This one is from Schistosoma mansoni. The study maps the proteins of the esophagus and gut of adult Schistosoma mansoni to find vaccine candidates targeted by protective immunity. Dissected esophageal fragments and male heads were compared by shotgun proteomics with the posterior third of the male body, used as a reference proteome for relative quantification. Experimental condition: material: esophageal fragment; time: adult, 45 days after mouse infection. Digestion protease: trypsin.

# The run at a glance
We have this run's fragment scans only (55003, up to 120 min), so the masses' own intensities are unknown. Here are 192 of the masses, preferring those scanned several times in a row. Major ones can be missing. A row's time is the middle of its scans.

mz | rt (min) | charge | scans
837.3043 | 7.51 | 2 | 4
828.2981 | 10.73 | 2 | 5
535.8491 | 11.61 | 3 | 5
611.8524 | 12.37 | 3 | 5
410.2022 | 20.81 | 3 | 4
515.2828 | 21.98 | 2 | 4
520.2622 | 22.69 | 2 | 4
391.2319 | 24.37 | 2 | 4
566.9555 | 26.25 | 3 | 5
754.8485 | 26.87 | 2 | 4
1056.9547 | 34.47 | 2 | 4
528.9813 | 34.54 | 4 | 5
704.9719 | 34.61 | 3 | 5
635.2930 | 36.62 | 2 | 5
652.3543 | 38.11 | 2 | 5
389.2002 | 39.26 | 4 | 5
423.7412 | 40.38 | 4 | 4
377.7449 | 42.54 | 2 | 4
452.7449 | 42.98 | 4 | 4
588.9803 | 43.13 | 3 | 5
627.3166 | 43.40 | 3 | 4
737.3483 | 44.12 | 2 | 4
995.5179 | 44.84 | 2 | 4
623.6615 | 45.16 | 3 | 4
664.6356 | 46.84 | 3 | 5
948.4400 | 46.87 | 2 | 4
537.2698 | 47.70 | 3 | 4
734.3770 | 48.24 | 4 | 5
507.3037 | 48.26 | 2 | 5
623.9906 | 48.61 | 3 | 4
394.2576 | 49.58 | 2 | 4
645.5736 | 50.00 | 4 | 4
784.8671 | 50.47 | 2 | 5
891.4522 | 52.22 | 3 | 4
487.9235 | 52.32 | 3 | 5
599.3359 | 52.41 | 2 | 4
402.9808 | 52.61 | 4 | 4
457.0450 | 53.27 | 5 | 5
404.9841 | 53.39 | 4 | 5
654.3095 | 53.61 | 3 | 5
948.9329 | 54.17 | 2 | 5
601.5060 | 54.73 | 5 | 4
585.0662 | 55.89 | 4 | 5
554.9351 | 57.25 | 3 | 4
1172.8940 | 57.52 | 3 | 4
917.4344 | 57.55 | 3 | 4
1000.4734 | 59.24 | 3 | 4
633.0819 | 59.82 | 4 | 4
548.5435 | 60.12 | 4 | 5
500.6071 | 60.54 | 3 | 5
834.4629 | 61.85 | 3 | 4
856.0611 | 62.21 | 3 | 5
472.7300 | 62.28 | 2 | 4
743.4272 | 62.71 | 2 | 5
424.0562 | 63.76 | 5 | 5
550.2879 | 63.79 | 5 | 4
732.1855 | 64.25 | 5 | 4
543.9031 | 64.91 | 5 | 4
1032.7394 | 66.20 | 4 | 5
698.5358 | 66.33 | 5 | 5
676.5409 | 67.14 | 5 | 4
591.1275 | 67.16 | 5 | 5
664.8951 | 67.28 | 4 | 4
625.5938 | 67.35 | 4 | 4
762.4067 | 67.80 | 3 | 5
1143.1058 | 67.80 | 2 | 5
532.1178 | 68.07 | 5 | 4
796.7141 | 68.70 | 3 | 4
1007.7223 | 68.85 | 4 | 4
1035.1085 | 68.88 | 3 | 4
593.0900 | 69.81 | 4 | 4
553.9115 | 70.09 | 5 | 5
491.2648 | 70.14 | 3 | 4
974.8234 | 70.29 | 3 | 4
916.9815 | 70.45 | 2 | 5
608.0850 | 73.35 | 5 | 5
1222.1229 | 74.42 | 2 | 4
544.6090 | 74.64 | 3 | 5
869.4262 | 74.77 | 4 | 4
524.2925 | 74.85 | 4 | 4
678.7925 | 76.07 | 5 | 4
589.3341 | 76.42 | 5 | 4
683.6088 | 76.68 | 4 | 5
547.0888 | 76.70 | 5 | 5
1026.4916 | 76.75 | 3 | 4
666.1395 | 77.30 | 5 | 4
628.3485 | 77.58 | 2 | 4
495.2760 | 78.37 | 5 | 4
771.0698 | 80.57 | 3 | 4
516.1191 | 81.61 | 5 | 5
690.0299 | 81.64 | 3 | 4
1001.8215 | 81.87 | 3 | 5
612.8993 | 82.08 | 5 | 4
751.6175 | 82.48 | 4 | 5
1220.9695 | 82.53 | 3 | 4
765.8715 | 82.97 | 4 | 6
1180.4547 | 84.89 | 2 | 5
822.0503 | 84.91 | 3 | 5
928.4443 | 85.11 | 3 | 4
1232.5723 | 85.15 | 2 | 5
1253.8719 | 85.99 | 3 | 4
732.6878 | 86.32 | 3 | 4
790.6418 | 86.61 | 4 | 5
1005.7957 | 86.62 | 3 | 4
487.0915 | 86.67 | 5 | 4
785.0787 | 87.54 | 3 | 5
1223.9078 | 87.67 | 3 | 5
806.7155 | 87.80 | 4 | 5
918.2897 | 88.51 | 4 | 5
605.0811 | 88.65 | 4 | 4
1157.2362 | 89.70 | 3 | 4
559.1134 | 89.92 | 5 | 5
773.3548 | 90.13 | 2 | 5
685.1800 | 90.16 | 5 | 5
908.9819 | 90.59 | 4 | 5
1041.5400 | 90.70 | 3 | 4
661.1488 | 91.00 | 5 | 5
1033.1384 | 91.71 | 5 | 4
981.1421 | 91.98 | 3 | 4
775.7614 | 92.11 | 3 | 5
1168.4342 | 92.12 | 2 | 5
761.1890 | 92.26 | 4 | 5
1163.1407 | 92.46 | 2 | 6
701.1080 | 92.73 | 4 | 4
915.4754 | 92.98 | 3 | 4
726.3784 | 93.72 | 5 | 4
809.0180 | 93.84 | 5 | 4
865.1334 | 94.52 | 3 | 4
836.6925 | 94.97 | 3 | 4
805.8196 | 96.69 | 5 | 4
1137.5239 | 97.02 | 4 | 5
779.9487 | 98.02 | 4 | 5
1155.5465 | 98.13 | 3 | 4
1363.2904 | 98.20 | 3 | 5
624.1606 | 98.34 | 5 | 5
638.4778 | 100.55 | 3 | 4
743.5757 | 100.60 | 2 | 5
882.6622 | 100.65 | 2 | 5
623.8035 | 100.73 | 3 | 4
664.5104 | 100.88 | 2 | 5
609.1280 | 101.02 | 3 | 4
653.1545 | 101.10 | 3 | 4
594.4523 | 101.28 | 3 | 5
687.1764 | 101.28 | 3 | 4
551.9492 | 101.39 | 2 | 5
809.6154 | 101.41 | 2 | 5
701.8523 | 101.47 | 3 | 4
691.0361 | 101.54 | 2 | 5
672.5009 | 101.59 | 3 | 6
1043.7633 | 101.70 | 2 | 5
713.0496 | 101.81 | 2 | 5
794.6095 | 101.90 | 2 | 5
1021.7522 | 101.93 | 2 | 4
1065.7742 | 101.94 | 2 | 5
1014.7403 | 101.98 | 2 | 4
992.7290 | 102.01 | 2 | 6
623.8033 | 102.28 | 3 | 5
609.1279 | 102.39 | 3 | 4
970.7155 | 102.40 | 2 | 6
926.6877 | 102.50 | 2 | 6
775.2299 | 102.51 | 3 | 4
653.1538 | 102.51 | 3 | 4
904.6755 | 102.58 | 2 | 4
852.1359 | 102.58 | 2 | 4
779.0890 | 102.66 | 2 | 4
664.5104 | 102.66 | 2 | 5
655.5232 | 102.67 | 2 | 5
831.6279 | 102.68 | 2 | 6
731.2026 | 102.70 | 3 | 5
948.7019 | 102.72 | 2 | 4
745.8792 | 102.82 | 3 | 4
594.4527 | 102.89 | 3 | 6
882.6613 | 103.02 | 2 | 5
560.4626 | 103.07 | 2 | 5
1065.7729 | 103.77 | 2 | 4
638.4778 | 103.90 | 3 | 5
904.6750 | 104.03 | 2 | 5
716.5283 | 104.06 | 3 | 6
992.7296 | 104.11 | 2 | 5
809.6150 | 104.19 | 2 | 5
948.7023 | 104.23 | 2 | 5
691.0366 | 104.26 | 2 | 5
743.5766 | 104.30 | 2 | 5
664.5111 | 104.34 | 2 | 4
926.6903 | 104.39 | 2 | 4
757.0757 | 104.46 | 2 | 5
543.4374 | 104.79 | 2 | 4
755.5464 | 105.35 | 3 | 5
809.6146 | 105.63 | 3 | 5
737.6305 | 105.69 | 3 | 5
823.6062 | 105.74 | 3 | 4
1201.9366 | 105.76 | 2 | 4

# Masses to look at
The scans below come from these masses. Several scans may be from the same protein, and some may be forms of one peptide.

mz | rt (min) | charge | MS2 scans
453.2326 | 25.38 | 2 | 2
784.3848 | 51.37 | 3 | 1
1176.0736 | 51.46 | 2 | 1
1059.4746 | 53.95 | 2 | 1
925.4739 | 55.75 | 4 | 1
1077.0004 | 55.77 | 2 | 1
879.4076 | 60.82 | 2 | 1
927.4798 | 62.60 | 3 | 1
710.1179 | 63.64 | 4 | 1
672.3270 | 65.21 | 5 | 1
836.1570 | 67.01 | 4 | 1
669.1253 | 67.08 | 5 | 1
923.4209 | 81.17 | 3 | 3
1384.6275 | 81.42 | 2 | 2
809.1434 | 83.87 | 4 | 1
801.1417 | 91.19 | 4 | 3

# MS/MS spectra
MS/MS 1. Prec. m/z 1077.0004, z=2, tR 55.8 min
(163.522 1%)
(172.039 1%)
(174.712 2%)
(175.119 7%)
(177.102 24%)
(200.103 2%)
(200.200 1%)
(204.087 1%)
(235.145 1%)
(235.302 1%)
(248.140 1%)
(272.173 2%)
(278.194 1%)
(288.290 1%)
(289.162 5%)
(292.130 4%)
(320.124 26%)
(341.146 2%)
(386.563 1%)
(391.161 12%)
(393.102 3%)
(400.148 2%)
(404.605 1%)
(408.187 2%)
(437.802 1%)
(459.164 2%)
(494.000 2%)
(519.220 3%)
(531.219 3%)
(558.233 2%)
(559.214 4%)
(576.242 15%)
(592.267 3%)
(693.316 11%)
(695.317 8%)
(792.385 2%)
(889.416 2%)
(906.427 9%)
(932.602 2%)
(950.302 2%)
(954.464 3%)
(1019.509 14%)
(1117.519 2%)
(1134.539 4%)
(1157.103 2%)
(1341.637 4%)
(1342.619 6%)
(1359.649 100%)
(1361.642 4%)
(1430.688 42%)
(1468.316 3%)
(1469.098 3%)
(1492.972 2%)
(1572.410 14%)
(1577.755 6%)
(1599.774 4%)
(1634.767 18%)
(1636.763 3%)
Possible identities:
#1 (+57.02)-FDAQGFAPQDINVTSSENR, 70%
Protein: Major egg antigen (P12812), if the peptide is right
Fragment annotation: 175.12 y_1 | 289.16 y_2 | 592.27 y_5 | 693.32 y_6 | 792.39 y_7 | 906.43 y_8 | 1019.51 y_9 | 1134.54 y_10 | 1359.65 y_12 | 1430.69 y_13 | 1577.76 y_14 | 1634.77 y_15 | 320.12 b_2 | 391.16 b_3 | 519.22 b_4 | 576.24 b_5 | 1117.52 y_10-17 | 1341.64 y_12-18 | 1342.62 y_12-17 | 558.23 b_5-18 | 559.21 b_5-17 | 177.10 a_1 | 292.13 a_2 | 200.10 int(AQ) | 341.15 int(PQD)

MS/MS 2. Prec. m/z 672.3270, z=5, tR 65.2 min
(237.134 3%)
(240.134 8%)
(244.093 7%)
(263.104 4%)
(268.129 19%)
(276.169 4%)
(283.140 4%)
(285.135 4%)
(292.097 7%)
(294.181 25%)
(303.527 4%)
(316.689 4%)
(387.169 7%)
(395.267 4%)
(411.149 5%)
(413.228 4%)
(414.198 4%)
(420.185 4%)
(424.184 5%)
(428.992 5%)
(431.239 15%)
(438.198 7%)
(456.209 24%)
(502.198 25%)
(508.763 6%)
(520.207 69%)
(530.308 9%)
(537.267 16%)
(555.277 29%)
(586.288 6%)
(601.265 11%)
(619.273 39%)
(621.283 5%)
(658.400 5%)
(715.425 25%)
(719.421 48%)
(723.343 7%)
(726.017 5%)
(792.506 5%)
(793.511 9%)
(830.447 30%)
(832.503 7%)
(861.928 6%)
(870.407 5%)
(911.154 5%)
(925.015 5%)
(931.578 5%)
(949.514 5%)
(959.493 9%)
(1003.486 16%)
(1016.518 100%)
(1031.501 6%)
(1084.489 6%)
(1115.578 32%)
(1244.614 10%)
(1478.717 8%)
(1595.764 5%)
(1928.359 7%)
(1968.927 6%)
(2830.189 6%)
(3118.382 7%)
Possible identities:
#1 M(+15.99)GSLDVPSTGSVNDFLKDAYEVGEDGKVHFK, 90%
Protein: Major egg antigen (P12812)
Fragment annotation: 294.18 y_2 | 431.24 y_3 | 530.31 y_4 | 658.40 y_5 | 715.43 y_6 | 830.45 y_7 | 959.49 y_8 | 1016.52 y_9 | 508.76 y_9(2+) | 1115.58 y_10 | 1244.61 y_11 | 1478.72 y_13 | 292.10 b_3 | 520.21 b_5 | 619.27 b_6 | 276.17 y_2-18 | 413.23 y_3-18 | 387.17 b_4-18 | 456.21 b_5-64 | 502.20 b_5-18 | 555.28 b_6-64 | 601.27 b_6-18 | 237.13 int(VH) | 263.10 int(DF) | 285.14 int(HF)

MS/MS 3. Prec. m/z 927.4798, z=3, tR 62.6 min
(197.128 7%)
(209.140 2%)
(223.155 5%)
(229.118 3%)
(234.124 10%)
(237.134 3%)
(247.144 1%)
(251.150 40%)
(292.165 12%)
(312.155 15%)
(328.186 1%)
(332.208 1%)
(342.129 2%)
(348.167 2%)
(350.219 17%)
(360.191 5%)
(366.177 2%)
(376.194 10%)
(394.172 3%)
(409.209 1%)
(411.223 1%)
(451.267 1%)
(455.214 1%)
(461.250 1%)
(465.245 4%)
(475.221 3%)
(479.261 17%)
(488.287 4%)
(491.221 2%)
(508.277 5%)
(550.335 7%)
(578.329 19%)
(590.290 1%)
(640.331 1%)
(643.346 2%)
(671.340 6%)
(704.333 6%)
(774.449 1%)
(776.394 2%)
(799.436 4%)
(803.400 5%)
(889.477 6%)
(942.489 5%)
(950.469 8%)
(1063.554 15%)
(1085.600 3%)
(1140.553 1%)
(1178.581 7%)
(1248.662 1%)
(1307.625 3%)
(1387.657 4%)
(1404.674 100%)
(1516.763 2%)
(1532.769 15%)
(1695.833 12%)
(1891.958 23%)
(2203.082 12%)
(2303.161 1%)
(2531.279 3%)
Possible identities:
#1 LHVEVPVDPVYKPEDLFVNVDSNR, 99%
Protein: a variant or close relative of Major egg antigen (P12812)
Fragment annotation: 376.19 y_3 | 491.22 y_4 | 590.29 y_5 | 704.33 y_6 | 803.40 y_7 | 950.47 y_8 | 1063.55 y_9 | 1178.58 y_10 | 1307.63 y_11 | 1404.67 y_12 | 1532.77 y_13 | 1695.83 y_14 | 1891.96 y_16 | 251.15 b_2 | 350.22 b_3 | 479.26 b_4 | 578.33 b_5 | 774.45 b_7 | 889.48 b_8 | 1085.60 b_10 | 1248.66 b_11 | 1387.66 y_12-17 | 332.21 b_3-18 | 461.25 b_4-18 | 223.16 a_2 | 451.27 a_4 | 550.34 a_5 | 197.13 int(VP) | 209.14 int(HV-28) | 229.12 int(VE) | 237.13 int(HV) | 247.14 int(FV) | 292.17 int(YK) | 312.16 int(PVD) | 328.19 int(VEV) | 342.13 int(PED) | 348.17 int(HVE-18) | 360.19 int(PVY) | 366.18 int(HVE) | 409.21 int(PVDP) | 411.22 int(VPVD) | 455.21 int(PEDL) | 465.25 int(HVEV) | 475.22 int(DPVY) | 488.29 int(PVYK) | 508.28 int(PVDPV) | 671.34 int(PVDPVY)

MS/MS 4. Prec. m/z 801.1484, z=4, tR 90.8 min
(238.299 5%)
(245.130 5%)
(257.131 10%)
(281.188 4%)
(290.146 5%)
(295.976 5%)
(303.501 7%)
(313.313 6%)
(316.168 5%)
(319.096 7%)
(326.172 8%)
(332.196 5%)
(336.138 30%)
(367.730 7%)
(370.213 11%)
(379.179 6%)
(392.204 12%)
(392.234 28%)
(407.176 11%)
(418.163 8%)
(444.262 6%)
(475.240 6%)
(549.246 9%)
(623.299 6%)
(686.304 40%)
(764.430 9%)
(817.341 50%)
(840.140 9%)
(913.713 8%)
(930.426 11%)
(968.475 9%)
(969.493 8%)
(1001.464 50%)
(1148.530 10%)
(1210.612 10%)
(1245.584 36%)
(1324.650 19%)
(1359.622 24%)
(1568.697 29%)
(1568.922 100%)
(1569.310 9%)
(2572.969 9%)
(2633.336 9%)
Possible identities:
#1 GMFALLPLDTFSHGILENPFALMHQMDR, 90%
Protein: a variant or close relative of Major egg antigen (P12812)
Fragment annotation: 290.15 y_2 | 549.25 y_4 | 686.30 y_5 | 817.34 y_6 | 930.43 y_7 | 1001.46 y_8 | 1148.53 y_9 | 1245.58 y_10 | 623.30 y_10(2+) | 1359.62 y_11 | 336.14 b_3 | 407.18 b_4 | 379.18 a_4 | 245.13 int(PF) | 316.17 int(PFA) | 326.17 int(PLD) | 332.20 int(FAL)

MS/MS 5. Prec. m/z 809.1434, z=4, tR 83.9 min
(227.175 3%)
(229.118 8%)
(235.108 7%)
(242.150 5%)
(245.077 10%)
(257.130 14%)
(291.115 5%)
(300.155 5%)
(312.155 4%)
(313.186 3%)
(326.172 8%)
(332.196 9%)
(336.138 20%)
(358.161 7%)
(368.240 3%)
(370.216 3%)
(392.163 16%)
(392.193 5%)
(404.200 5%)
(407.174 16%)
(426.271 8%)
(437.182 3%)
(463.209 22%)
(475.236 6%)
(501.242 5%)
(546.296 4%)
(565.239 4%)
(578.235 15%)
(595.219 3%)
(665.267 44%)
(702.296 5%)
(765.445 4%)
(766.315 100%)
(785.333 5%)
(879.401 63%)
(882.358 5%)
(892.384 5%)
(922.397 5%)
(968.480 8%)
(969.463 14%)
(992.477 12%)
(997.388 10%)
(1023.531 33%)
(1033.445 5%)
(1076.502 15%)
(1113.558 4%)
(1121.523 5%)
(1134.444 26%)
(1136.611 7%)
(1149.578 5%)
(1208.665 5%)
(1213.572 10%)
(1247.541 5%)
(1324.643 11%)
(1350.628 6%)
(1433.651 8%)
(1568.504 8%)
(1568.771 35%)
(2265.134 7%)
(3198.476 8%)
Compared with scan 4, the neutral mass is about 31.98 Da heavier. Shared peaks include scan 4's b_3 and b_4. Moved by the same mass: that scan's y_8 to 1033.45.
Possible identities:
#1 GMFALLPLDTFSHGILENPFALM(+15.99)HQM(+15.99)DR, 60%
Protein: a variant or close relative of Major egg antigen (P12812), if the peptide is right
Fragment annotation: 437.18 y_3 | 565.24 y_4 | 702.30 y_5 | 1033.45 y_8 | 336.14 b_3 | 407.17 b_4 | 501.24 y_4-64 | 785.33 y_6-64 | 1213.57 y_10-64
Likely also present: KPVTPLEEEIAQAIIDLQIHDDWSDTMK (4+, m/z 809.65): 426.27 b_4 | 765.45 b_7 | 997.39 y_8 | 1023.53 b_9 | 1134.44 y_9 | 1136.61 b_10 | 1247.54 y_10

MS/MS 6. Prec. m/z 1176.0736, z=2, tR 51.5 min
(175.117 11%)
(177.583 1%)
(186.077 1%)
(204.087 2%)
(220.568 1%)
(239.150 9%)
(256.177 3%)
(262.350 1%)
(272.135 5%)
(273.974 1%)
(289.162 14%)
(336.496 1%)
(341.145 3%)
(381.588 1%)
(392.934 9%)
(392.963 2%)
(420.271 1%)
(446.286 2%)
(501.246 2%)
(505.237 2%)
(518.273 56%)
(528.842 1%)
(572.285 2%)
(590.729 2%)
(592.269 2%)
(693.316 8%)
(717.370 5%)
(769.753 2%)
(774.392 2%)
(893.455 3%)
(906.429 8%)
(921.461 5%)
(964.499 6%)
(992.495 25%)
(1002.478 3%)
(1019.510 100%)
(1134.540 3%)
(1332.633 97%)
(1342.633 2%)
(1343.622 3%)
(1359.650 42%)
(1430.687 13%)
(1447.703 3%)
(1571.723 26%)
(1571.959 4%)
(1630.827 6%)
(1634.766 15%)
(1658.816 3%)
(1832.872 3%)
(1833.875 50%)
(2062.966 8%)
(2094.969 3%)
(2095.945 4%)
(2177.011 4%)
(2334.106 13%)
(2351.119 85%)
Possible identities:
#1 VRFDAQGFAPQDINVTSSENR, 99%
Protein: Major egg antigen (P12812)
Fragment annotation: 175.12 y_1 | 289.16 y_2 | 505.24 y_4 | 592.27 y_5 | 693.32 y_6 | 906.43 y_8 | 1019.51 y_9 | 1134.54 y_10 | 1359.65 y_12 | 1430.69 y_13 | 1634.77 y_15 | 1833.88 y_17 | 256.18 b_2 | 518.27 b_4 | 717.37 b_6 | 774.39 b_7 | 921.46 b_8 | 992.50 b_9 | 1332.63 b_12 | 1658.82 b_15 | 2062.97 b_19 | 2177.01 b_20 | 272.14 y_2-17 | 1002.48 y_9-17 | 1342.63 y_12-17 | 239.15 b_2-17 | 501.25 b_4-17 | 572.29 b_5-17 | 964.50 a_9 | 1630.83 a_15 | 341.15 int(PQD)

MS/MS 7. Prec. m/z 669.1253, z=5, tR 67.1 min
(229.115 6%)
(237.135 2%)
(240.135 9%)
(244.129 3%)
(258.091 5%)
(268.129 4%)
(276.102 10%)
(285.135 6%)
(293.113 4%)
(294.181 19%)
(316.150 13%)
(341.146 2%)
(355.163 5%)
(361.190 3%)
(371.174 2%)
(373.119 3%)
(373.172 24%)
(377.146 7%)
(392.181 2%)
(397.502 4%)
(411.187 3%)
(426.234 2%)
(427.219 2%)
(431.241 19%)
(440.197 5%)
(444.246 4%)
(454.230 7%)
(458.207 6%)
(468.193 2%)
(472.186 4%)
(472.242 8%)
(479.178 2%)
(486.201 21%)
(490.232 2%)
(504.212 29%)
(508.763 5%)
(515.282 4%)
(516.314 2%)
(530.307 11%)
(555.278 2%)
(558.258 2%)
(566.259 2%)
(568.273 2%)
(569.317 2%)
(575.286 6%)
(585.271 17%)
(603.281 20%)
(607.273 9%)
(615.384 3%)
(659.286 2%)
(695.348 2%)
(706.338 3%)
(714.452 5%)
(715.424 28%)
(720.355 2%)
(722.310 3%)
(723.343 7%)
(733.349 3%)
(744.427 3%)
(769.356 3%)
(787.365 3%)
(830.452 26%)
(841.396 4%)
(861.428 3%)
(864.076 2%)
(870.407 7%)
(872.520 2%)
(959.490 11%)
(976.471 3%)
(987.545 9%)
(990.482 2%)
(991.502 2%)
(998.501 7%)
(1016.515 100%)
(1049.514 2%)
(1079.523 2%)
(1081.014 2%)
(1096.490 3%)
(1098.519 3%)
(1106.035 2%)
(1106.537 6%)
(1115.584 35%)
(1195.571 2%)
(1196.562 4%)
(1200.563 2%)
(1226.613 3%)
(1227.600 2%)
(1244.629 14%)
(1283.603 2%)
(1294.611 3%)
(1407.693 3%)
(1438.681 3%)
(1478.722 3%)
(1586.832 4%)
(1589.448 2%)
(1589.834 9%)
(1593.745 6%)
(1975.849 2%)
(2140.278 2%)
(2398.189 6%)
Compared with scan 2, the neutral mass is about 16.01 Da lighter. Recurring here: scan 2's y_6, y_7, y_8, y_9, y_9(2+), y_10, y_11 and y_13.
Possible identities:
#1 MGSLDVPSTGSVNDFLKDAYEVGEDGKVHFK, 99%
Protein: Major egg antigen (P12812)
Fragment annotation: 294.18 y_2 | 431.24 y_3 | 530.31 y_4 | 715.42 y_6 | 830.45 y_7 | 959.49 y_8 | 1016.52 y_9 | 508.76 y_9(2+) | 1115.58 y_10 | 1244.63 y_11 | 1407.69 y_12 | 1478.72 y_13 | 1593.75 y_14 | 861.43 y_15(2+) | 991.50 y_17(2+) | 1106.04 y_19(2+) | 1227.60 y_22(2+) | 276.10 b_3 | 504.21 b_5 | 603.28 b_6 | 787.37 b_8 | 998.50 y_9-18 | 1226.61 y_11-18 | 695.35 y_12-18(2+) | 258.09 b_3-18 | 371.17 b_4-18 | 486.20 b_5-18 | 585.27 b_6-18 | 769.36 b_8-18 | 870.41 b_9-18 | 575.29 a_6 | 237.14 int(VH) | 244.13 int(KD) | 285.14 int(HF) | 293.11 int(YE) | 316.15 int(SLD) | 373.17 int(GSLD) | 377.15 int(NDF) | 392.18 int(YEV) | 479.18 int(DAYE) | 490.23 int(NDFL)

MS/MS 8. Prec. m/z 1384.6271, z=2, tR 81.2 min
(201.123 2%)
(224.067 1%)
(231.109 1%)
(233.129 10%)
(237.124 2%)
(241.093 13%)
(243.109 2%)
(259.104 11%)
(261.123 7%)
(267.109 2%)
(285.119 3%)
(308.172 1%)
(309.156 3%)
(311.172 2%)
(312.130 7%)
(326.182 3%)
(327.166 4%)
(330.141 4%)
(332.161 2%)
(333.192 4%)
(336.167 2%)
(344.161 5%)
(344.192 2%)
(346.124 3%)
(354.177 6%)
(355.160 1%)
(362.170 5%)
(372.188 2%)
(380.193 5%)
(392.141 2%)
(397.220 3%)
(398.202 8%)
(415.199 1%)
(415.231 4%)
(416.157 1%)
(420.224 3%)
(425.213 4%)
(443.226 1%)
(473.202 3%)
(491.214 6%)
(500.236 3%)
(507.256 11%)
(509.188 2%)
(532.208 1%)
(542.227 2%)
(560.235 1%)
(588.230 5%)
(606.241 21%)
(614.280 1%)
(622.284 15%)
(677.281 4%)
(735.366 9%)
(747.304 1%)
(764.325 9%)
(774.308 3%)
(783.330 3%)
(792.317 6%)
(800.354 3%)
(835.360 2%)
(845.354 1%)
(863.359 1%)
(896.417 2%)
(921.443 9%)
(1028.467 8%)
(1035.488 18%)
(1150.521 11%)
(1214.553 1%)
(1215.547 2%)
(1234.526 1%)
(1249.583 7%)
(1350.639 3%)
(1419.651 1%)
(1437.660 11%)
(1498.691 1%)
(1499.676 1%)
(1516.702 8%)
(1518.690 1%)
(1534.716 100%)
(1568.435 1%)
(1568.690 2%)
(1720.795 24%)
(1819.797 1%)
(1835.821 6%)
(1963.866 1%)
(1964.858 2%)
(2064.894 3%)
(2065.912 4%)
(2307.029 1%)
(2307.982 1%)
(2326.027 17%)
Possible identities:
#1 GNSIAPYTEDWPSTVDNWIDSSWK, 99%
Protein: Major egg antigen (P12812)
Fragment annotation: 333.19 y_2 | 420.22 y_3 | 507.26 y_4 | 622.28 y_5 | 735.37 y_6 | 921.44 y_7 | 1035.49 y_8 | 1150.52 y_9 | 1249.58 y_10 | 1350.64 y_11 | 1437.66 y_12 | 1534.72 y_13 | 1720.80 y_14 | 1835.82 y_15 | 1964.86 y_16 | 2065.91 y_17 | 2326.03 y_19 | 259.10 b_3 | 372.19 b_4 | 443.23 b_5 | 1234.53 b_11 | 1419.65 y_12-18 | 1516.70 y_13-18 | 241.09 b_3-18 | 354.18 b_4-18 | 355.16 b_4-17 | 425.21 b_5-18 | 231.11 a_3 | 344.19 a_4 | 415.23 a_5 | 201.12 int(SI) | 233.13 int(PY-28) | 261.12 int(PY) | 332.16 int(APY) | 344.16 int(PYT-18) | 346.12 int(TED) | 362.17 int(PYT) | 415.20 int(WID) | 416.16 int(DNW) | 491.21 int(PYTE) | 500.24 int(PSTVD) | 509.19 int(YTED) | 606.24 int(PYTED) | 614.28 int(PSTVDN) | 792.32 int(PYTEDW)

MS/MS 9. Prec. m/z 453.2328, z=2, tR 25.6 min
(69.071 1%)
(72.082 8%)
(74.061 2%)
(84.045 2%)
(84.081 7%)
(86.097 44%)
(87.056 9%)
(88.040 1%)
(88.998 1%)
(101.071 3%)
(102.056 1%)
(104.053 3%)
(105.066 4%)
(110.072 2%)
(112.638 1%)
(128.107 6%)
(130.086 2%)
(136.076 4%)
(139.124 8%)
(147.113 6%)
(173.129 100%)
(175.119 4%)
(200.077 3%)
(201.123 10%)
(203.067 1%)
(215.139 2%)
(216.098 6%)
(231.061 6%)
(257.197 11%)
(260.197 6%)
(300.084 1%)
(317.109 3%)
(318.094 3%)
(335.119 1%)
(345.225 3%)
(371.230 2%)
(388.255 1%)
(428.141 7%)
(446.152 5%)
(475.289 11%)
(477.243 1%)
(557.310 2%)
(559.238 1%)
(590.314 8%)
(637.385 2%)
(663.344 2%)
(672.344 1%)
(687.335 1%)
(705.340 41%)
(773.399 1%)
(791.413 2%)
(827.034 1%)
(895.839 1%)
Possible identities:
#1 SIDDSQLK, 99%
Protein: Major egg antigen (P12812)
Fragment annotation: 147.11 y_1 | 260.20 y_2 | 388.26 y_3 | 475.29 y_4 | 590.31 y_5 | 705.34 y_6 | 201.12 b_2 | 130.09 y_1-17 | 371.23 y_3-17 | 687.34 y_6-18 | 173.13 a_2 | 203.07 int(DS) | 216.10 int(SQ) | 231.06 int(DD) | 300.08 int(DDS-18) | 318.09 int(DDS) | 446.15 int(DDSQ) | 84.05 immonium Q-17 | 84.08 immonium K-17 | 86.10 immonium L/I | 88.04 immonium D | 101.07 immonium Q

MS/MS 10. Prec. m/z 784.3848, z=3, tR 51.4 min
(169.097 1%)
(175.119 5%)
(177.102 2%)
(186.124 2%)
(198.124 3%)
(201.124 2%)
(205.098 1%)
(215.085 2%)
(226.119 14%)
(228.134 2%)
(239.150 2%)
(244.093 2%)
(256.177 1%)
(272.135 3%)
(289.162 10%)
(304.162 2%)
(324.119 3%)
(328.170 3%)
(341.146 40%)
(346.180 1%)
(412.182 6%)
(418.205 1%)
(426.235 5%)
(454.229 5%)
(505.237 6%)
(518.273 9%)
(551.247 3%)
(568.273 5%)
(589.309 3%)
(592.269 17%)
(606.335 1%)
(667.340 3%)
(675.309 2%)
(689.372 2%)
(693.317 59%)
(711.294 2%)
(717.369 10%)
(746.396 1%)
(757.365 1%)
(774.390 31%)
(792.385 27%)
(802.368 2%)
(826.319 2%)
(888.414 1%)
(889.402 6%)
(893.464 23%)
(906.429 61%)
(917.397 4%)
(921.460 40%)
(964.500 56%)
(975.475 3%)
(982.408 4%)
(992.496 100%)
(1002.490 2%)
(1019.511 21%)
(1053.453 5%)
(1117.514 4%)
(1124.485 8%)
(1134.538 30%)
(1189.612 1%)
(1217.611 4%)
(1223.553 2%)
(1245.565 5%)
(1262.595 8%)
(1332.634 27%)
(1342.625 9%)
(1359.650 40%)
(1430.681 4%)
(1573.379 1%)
Same neutral mass as scan 6, in a different charge state and at about the same time. Recurring here: that scan's y_4, y_5, y_6, y_8, y_9, y_10, y_12 and y_13.
Possible identities:
#1 VRFDAQGFAPQDINVTSSENR, 99%
Protein: Major egg antigen (P12812)
Fragment annotation: 175.12 y_1 | 289.16 y_2 | 418.21 y_3 | 505.24 y_4 | 592.27 y_5 | 693.32 y_6 | 792.39 y_7 | 906.43 y_8 | 1019.51 y_9 | 1134.54 y_10 | 1262.60 y_11 | 1359.65 y_12 | 1430.68 y_13 | 256.18 b_2 | 518.27 b_4 | 589.31 b_5 | 717.37 b_6 | 774.39 b_7 | 921.46 b_8 | 992.50 b_9 | 1217.61 b_11 | 1332.63 b_12 | 272.14 y_2-17 | 675.31 y_6-18 | 888.41 y_8-18 | 889.40 y_8-17 | 1002.49 y_9-17 | 1117.51 y_10-17 | 1245.57 y_11-17 | 1342.63 y_12-17 | 239.15 b_2-17 | 757.37 b_7-17 | 975.48 b_9-17 | 689.37 a_6 | 746.40 a_7 | 893.46 a_8 | 964.50 a_9 | 1189.61 a_11 | 169.10 int(AP) | 177.10 int(GF-28) | 198.12 int(PQ-28) | 201.12 int(VT) | 205.10 int(GF) | 226.12 int(PQ) | 228.13 int(IN) | 244.09 int(QD) | 341.15 int(PQD) | 412.18 int(APQD) | 454.23 int(PQDI) | 568.27 int(PQDIN) | 667.34 int(PQDINV)
Likely also present: MTLVAAGVDYEDER (2+, m/z 784.87): 304.16 y_2 | 346.18 b_3 | 711.29 y_5 | 826.32 y_6 | 982.41 y_8 | 1053.45 y_9 | 1124.49 y_10 | 1223.55 y_11

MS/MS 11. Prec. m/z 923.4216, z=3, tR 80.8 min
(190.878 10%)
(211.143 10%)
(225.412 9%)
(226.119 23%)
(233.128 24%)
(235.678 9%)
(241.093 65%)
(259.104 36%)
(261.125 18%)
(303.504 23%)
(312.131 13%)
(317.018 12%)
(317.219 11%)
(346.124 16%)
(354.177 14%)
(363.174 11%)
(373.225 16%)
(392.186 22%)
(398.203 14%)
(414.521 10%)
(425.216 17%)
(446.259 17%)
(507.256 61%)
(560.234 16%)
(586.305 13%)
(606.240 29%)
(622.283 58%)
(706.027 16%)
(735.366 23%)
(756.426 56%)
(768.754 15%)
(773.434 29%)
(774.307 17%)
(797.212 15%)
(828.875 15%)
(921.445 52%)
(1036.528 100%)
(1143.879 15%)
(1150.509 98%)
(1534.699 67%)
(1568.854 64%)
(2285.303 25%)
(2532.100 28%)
The same neutral mass as scan 8, at another charge and at about the same time. The peaks in common include that scan's b_3, y_4, y_5, y_6, y_7, y_9 and y_13.
Possible identities:
#1 GNSIAPYTEDWPSTVDNWIDSSWK, 90%
Protein: Major egg antigen (P12812)
Fragment annotation: 507.26 y_4 | 622.28 y_5 | 735.37 y_6 | 921.45 y_7 | 1150.51 y_9 | 1534.70 y_13 | 259.10 b_3 | 241.09 b_3-18 | 354.18 b_4-18 | 425.22 b_5-18 | 233.13 int(PY-28) | 261.13 int(PY) | 346.12 int(TED) | 606.24 int(PYTED)

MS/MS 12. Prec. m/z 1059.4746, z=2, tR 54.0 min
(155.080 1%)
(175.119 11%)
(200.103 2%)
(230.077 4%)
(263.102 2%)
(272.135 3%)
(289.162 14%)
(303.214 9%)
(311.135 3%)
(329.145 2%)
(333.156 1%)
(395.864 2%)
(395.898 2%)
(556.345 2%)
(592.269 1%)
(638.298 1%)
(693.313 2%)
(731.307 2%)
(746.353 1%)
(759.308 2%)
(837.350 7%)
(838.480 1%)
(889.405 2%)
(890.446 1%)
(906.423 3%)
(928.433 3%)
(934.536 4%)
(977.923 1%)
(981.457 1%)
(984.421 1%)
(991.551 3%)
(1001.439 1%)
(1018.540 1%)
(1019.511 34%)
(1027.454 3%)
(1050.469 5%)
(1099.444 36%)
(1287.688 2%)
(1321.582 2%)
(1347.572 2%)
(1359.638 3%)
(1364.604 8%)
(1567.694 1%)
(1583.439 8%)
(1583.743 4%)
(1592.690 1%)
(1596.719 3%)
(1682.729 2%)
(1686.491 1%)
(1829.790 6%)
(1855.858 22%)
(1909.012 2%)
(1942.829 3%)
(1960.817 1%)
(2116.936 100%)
Possible identities: unassigned

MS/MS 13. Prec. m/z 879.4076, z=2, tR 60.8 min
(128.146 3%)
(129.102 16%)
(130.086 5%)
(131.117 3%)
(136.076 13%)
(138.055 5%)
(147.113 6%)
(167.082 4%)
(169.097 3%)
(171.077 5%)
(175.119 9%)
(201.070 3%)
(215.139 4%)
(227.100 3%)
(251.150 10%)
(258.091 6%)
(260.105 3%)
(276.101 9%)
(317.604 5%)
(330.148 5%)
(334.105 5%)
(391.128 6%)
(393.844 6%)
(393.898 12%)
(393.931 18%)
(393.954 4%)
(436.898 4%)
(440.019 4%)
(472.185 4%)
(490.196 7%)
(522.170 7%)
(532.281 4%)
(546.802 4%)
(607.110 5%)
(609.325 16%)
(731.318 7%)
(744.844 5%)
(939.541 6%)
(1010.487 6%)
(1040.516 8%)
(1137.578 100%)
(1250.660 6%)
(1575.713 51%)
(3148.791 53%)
Possible identities:
#1 MGSMDVPSTGSVSDFLK, 90%
Protein: a variant or close relative of Major egg antigen (P12812)
Fragment annotation: 147.11 y_1 | 609.33 y_5 | 1040.52 y_10 | 1137.58 y_11 | 276.10 b_3 | 522.17 b_5 | 129.10 y_1-18 | 130.09 y_1-17 | 258.09 b_3-18 | 334.11 int(SMD) | 391.13 int(GSMD)

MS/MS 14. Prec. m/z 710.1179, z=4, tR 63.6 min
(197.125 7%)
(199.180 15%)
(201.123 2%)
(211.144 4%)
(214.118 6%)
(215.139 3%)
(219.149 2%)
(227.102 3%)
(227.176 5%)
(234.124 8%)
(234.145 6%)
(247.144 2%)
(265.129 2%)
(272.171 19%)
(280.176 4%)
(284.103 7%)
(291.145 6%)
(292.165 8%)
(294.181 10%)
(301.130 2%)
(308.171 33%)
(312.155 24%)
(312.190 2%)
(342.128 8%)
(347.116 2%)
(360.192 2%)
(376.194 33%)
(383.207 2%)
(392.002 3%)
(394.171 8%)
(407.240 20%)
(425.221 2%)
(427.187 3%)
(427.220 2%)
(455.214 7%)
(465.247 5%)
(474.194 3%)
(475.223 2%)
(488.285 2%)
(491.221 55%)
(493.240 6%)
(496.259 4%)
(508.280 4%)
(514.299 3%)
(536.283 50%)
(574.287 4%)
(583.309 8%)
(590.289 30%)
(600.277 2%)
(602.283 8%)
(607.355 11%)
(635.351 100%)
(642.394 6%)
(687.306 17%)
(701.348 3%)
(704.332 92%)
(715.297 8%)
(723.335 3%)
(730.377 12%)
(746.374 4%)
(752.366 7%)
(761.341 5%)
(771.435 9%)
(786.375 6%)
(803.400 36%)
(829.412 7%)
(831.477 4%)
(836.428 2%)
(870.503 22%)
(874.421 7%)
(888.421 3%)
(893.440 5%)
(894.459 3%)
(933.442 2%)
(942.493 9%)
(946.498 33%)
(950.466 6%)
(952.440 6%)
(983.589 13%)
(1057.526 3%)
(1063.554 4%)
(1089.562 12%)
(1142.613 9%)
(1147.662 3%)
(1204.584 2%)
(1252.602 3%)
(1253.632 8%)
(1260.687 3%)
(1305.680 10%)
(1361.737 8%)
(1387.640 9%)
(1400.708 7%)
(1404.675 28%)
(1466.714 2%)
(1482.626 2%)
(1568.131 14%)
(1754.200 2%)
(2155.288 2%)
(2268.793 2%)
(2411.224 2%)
Against scan 3, the neutral mass is about 57.02 Da heavier. The peaks in common include scan 3's y_3, y_4, y_5, y_6, y_7, y_8, y_9 and y_12. Shifted by that mass: scan 3's b_2 to 308.17, b_3 to 407.24, b_4 to 536.28, b_5 to 635.35, b_7 to 831.48.
Possible identities:
#1 (+57.02)-LHVEVPVDPVYKPEDLFVNVDSNR, 70%
#2 LH(+57.02)VEVPVDPVYKPEDLFVNVDSNR, 5%
These differ only in where the modification sits.
Protein: a variant or close relative of Major egg antigen (P12812), if the peptide is right
Fragment annotation, assuming the first: 376.19 y_3 | 491.22 y_4 | 590.29 y_5 | 704.33 y_6 | 803.40 y_7 | 950.47 y_8 | 1063.55 y_9 | 1404.68 y_12 | 308.17 b_2 | 407.24 b_3 | 536.28 b_4 | 635.35 b_5 | 831.48 b_7 | 946.50 b_8 | 1142.61 b_10 | 1305.68 b_11 | 474.19 y_4-17 | 687.31 y_6-17 | 786.38 y_7-17 | 933.44 y_8-17 | 1387.64 y_12-17 | 280.18 a_2 | 607.36 a_5 | 214.12 int(VN) | 219.15 int(FV-28) | 227.10 int(PE) | 247.14 int(FV) | 292.17 int(YK) | 312.16 int(PVD) | 342.13 int(PED) | 360.19 int(PVY) | 455.21 int(PEDL) | 465.25 int(HVEV) | 488.29 int(PVYK) | 508.28 int(PVDPV) | 602.28 int(PEDLF) | 701.35 int(PEDLFV)

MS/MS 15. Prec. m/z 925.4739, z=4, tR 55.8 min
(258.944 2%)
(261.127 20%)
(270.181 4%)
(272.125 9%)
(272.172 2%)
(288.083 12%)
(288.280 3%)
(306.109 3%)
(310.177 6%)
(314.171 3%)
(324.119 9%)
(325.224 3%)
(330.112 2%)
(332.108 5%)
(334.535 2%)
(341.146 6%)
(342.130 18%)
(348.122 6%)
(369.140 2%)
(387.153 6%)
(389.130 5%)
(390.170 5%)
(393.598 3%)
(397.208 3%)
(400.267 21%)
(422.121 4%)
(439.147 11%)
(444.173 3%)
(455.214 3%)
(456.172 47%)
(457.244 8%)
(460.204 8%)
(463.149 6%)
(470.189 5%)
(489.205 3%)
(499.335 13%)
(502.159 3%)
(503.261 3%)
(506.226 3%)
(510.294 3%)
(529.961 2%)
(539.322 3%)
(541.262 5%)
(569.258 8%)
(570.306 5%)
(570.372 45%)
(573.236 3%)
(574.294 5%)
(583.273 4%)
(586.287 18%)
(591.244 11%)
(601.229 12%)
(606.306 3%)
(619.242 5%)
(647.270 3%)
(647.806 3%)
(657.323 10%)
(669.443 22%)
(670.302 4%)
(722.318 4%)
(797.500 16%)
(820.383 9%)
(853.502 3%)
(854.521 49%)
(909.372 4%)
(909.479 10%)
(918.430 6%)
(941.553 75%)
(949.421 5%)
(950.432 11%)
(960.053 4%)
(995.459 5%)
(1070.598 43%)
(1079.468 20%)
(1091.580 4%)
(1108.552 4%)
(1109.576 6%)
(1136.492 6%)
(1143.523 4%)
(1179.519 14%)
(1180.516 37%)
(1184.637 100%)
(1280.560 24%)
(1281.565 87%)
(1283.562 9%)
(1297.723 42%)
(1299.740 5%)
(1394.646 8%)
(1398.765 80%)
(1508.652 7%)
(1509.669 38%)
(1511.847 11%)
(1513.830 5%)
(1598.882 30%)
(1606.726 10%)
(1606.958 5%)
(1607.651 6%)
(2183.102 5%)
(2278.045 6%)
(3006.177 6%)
Possible identities:
#1 MTDDGVLM(+15.99)LEAPVKVDQNQSLTLNESGQVAVRPK, 99%
Protein: Major egg antigen (P12812)
Fragment annotation: 400.27 y_3 | 499.34 y_4 | 570.37 y_5 | 669.44 y_6 | 797.50 y_7 | 854.52 y_8 | 941.55 y_9 | 1070.60 y_10 | 1184.64 y_11 | 1297.72 y_12 | 1398.77 y_13 | 1511.85 y_14 | 1598.88 y_15 | 348.12 b_3 | 463.15 b_4 | 619.24 b_6 | 330.11 b_3-18 | 502.16 b_5-18 | 601.23 b_6-18 | 591.24 a_6 | 909.48 precursor-64(4+) | 261.13 int(LM(+15.99)) | 270.18 int(GVL) | 272.13 int(DGV) | 288.08 int(DDG) | 314.17 int(LEA) | 325.22 int(PVK) | 332.11 int(TDD) | 387.15 int(DDGV) | 389.13 int(TDDG) | 390.17 int(M(+15.99)LE) | 397.21 int(EAPV) | 539.32 int(PVKVD)
Likely also present: NPEDITTEEYAEFYK (2+, m/z 924.91): 310.18 y_2 | 341.15 b_3 | 456.17 b_4 | 457.24 y_3 | 569.26 b_5 | 586.29 y_4 | 657.32 y_5 | 670.30 b_6 | 820.38 y_6 | 1179.52 y_9 | 1280.56 y_10

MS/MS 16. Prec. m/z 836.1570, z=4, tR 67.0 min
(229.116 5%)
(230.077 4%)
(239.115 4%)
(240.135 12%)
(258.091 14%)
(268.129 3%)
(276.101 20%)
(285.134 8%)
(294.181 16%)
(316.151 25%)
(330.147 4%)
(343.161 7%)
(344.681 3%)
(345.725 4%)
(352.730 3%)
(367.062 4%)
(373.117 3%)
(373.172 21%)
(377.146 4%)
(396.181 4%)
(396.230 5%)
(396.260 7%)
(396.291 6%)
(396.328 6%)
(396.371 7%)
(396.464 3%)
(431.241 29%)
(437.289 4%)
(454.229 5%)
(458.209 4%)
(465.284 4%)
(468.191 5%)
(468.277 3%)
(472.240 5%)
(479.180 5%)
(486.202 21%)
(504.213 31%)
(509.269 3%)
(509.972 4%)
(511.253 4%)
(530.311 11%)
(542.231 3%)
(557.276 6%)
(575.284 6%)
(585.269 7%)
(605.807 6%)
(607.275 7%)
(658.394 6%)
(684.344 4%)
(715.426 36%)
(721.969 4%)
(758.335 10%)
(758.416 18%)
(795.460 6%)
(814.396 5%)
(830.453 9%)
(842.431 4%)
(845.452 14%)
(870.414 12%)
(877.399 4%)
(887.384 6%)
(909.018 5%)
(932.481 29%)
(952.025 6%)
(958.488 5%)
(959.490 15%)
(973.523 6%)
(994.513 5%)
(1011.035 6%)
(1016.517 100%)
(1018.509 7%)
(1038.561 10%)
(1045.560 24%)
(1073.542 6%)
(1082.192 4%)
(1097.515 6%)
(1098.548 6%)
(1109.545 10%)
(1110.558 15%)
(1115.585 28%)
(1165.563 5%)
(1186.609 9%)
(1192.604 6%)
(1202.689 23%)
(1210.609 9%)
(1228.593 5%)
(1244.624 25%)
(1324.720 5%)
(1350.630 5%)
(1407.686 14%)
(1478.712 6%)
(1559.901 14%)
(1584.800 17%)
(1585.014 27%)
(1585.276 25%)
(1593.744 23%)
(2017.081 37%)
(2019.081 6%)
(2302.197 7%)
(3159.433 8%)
Same neutral mass as scan 7, in a different charge state and at about the same time. Recurring here: that scan's y_7, y_8, y_9, y_10, y_11, y_12, y_13 and y_14.
Possible identities:
#1 MGSLDVPSTGSVNDFLKDAYEVGEDGKVHFK, 99%
Protein: Major egg antigen (P12812)
Fragment annotation: 294.18 y_2 | 431.24 y_3 | 530.31 y_4 | 658.39 y_5 | 715.43 y_6 | 830.45 y_7 | 959.49 y_8 | 1016.52 y_9 | 1115.59 y_10 | 1244.62 y_11 | 1407.69 y_12 | 1478.71 y_13 | 1593.74 y_14 | 276.10 b_3 | 504.21 b_5 | 1098.55 y_10-17 | 1097.52 y_19-17(2+) | 258.09 b_3-18 | 486.20 b_5-18 | 585.27 b_6-18 | 870.41 b_9-18 | 230.08 int(ND) | 285.13 int(HF) | 316.15 int(SLD) | 343.16 int(PSTG) | 373.17 int(GSLD) | 377.15 int(NDF) | 479.18 int(DAYE)

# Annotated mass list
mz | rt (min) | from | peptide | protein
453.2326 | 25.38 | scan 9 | SIDDSQLK | Major egg antigen (P12812)
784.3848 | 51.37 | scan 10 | VRFDAQGFAPQDINVTSSENR | Major egg antigen (P12812)
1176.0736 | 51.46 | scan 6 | VRFDAQGFAPQDINVTSSENR | Major egg antigen (P12812)
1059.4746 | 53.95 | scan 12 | unknown | -
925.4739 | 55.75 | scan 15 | MTDDGVLM(+15.99)LEAPVKVDQNQSLTLNESGQVAVRPK | Major egg antigen (P12812)
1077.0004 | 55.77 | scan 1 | (+57.02)-FDAQGFAPQDINVTSSENR (uncertain) | Major egg antigen (P12812), if the peptide is right
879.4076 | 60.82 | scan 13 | MGSMDVPSTGSVSDFLK | a variant or close relative of Major egg antigen (P12812)
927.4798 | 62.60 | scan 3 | LHVEVPVDPVYKPEDLFVNVDSNR | a variant or close relative of Major egg antigen (P12812)
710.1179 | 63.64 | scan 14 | (+57.02)-LHVEVPVDPVYKPEDLFVNVDSNR (uncertain) | a variant or close relative of Major egg antigen (P12812), if the peptide is right
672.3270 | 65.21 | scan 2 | M(+15.99)GSLDVPSTGSVNDFLKDAYEVGEDGKVHFK | Major egg antigen (P12812)
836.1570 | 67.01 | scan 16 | MGSLDVPSTGSVNDFLKDAYEVGEDGKVHFK | Major egg antigen (P12812)
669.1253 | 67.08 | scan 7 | MGSLDVPSTGSVNDFLKDAYEVGEDGKVHFK | Major egg antigen (P12812)
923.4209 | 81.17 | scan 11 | GNSIAPYTEDWPSTVDNWIDSSWK | Major egg antigen (P12812)
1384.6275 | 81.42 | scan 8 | GNSIAPYTEDWPSTVDNWIDSSWK | Major egg antigen (P12812)
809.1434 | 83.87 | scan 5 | GMFALLPLDTFSHGILENPFALM(+15.99)HQM(+15.99)DR (uncertain) | a variant or close relative of Major egg antigen (P12812), if the peptide is right
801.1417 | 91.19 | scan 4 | GMFALLPLDTFSHGILENPFALMHQMDR | a variant or close relative of Major egg antigen (P12812)

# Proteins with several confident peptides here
- Scans 2, 3, 4, 6, 7, 8, 9, 10, 11, 13, 15 and 16: 8 peptides of Major egg antigen (P12812) or of its close relatives. Scans 1, 5 and 14 may belong here too.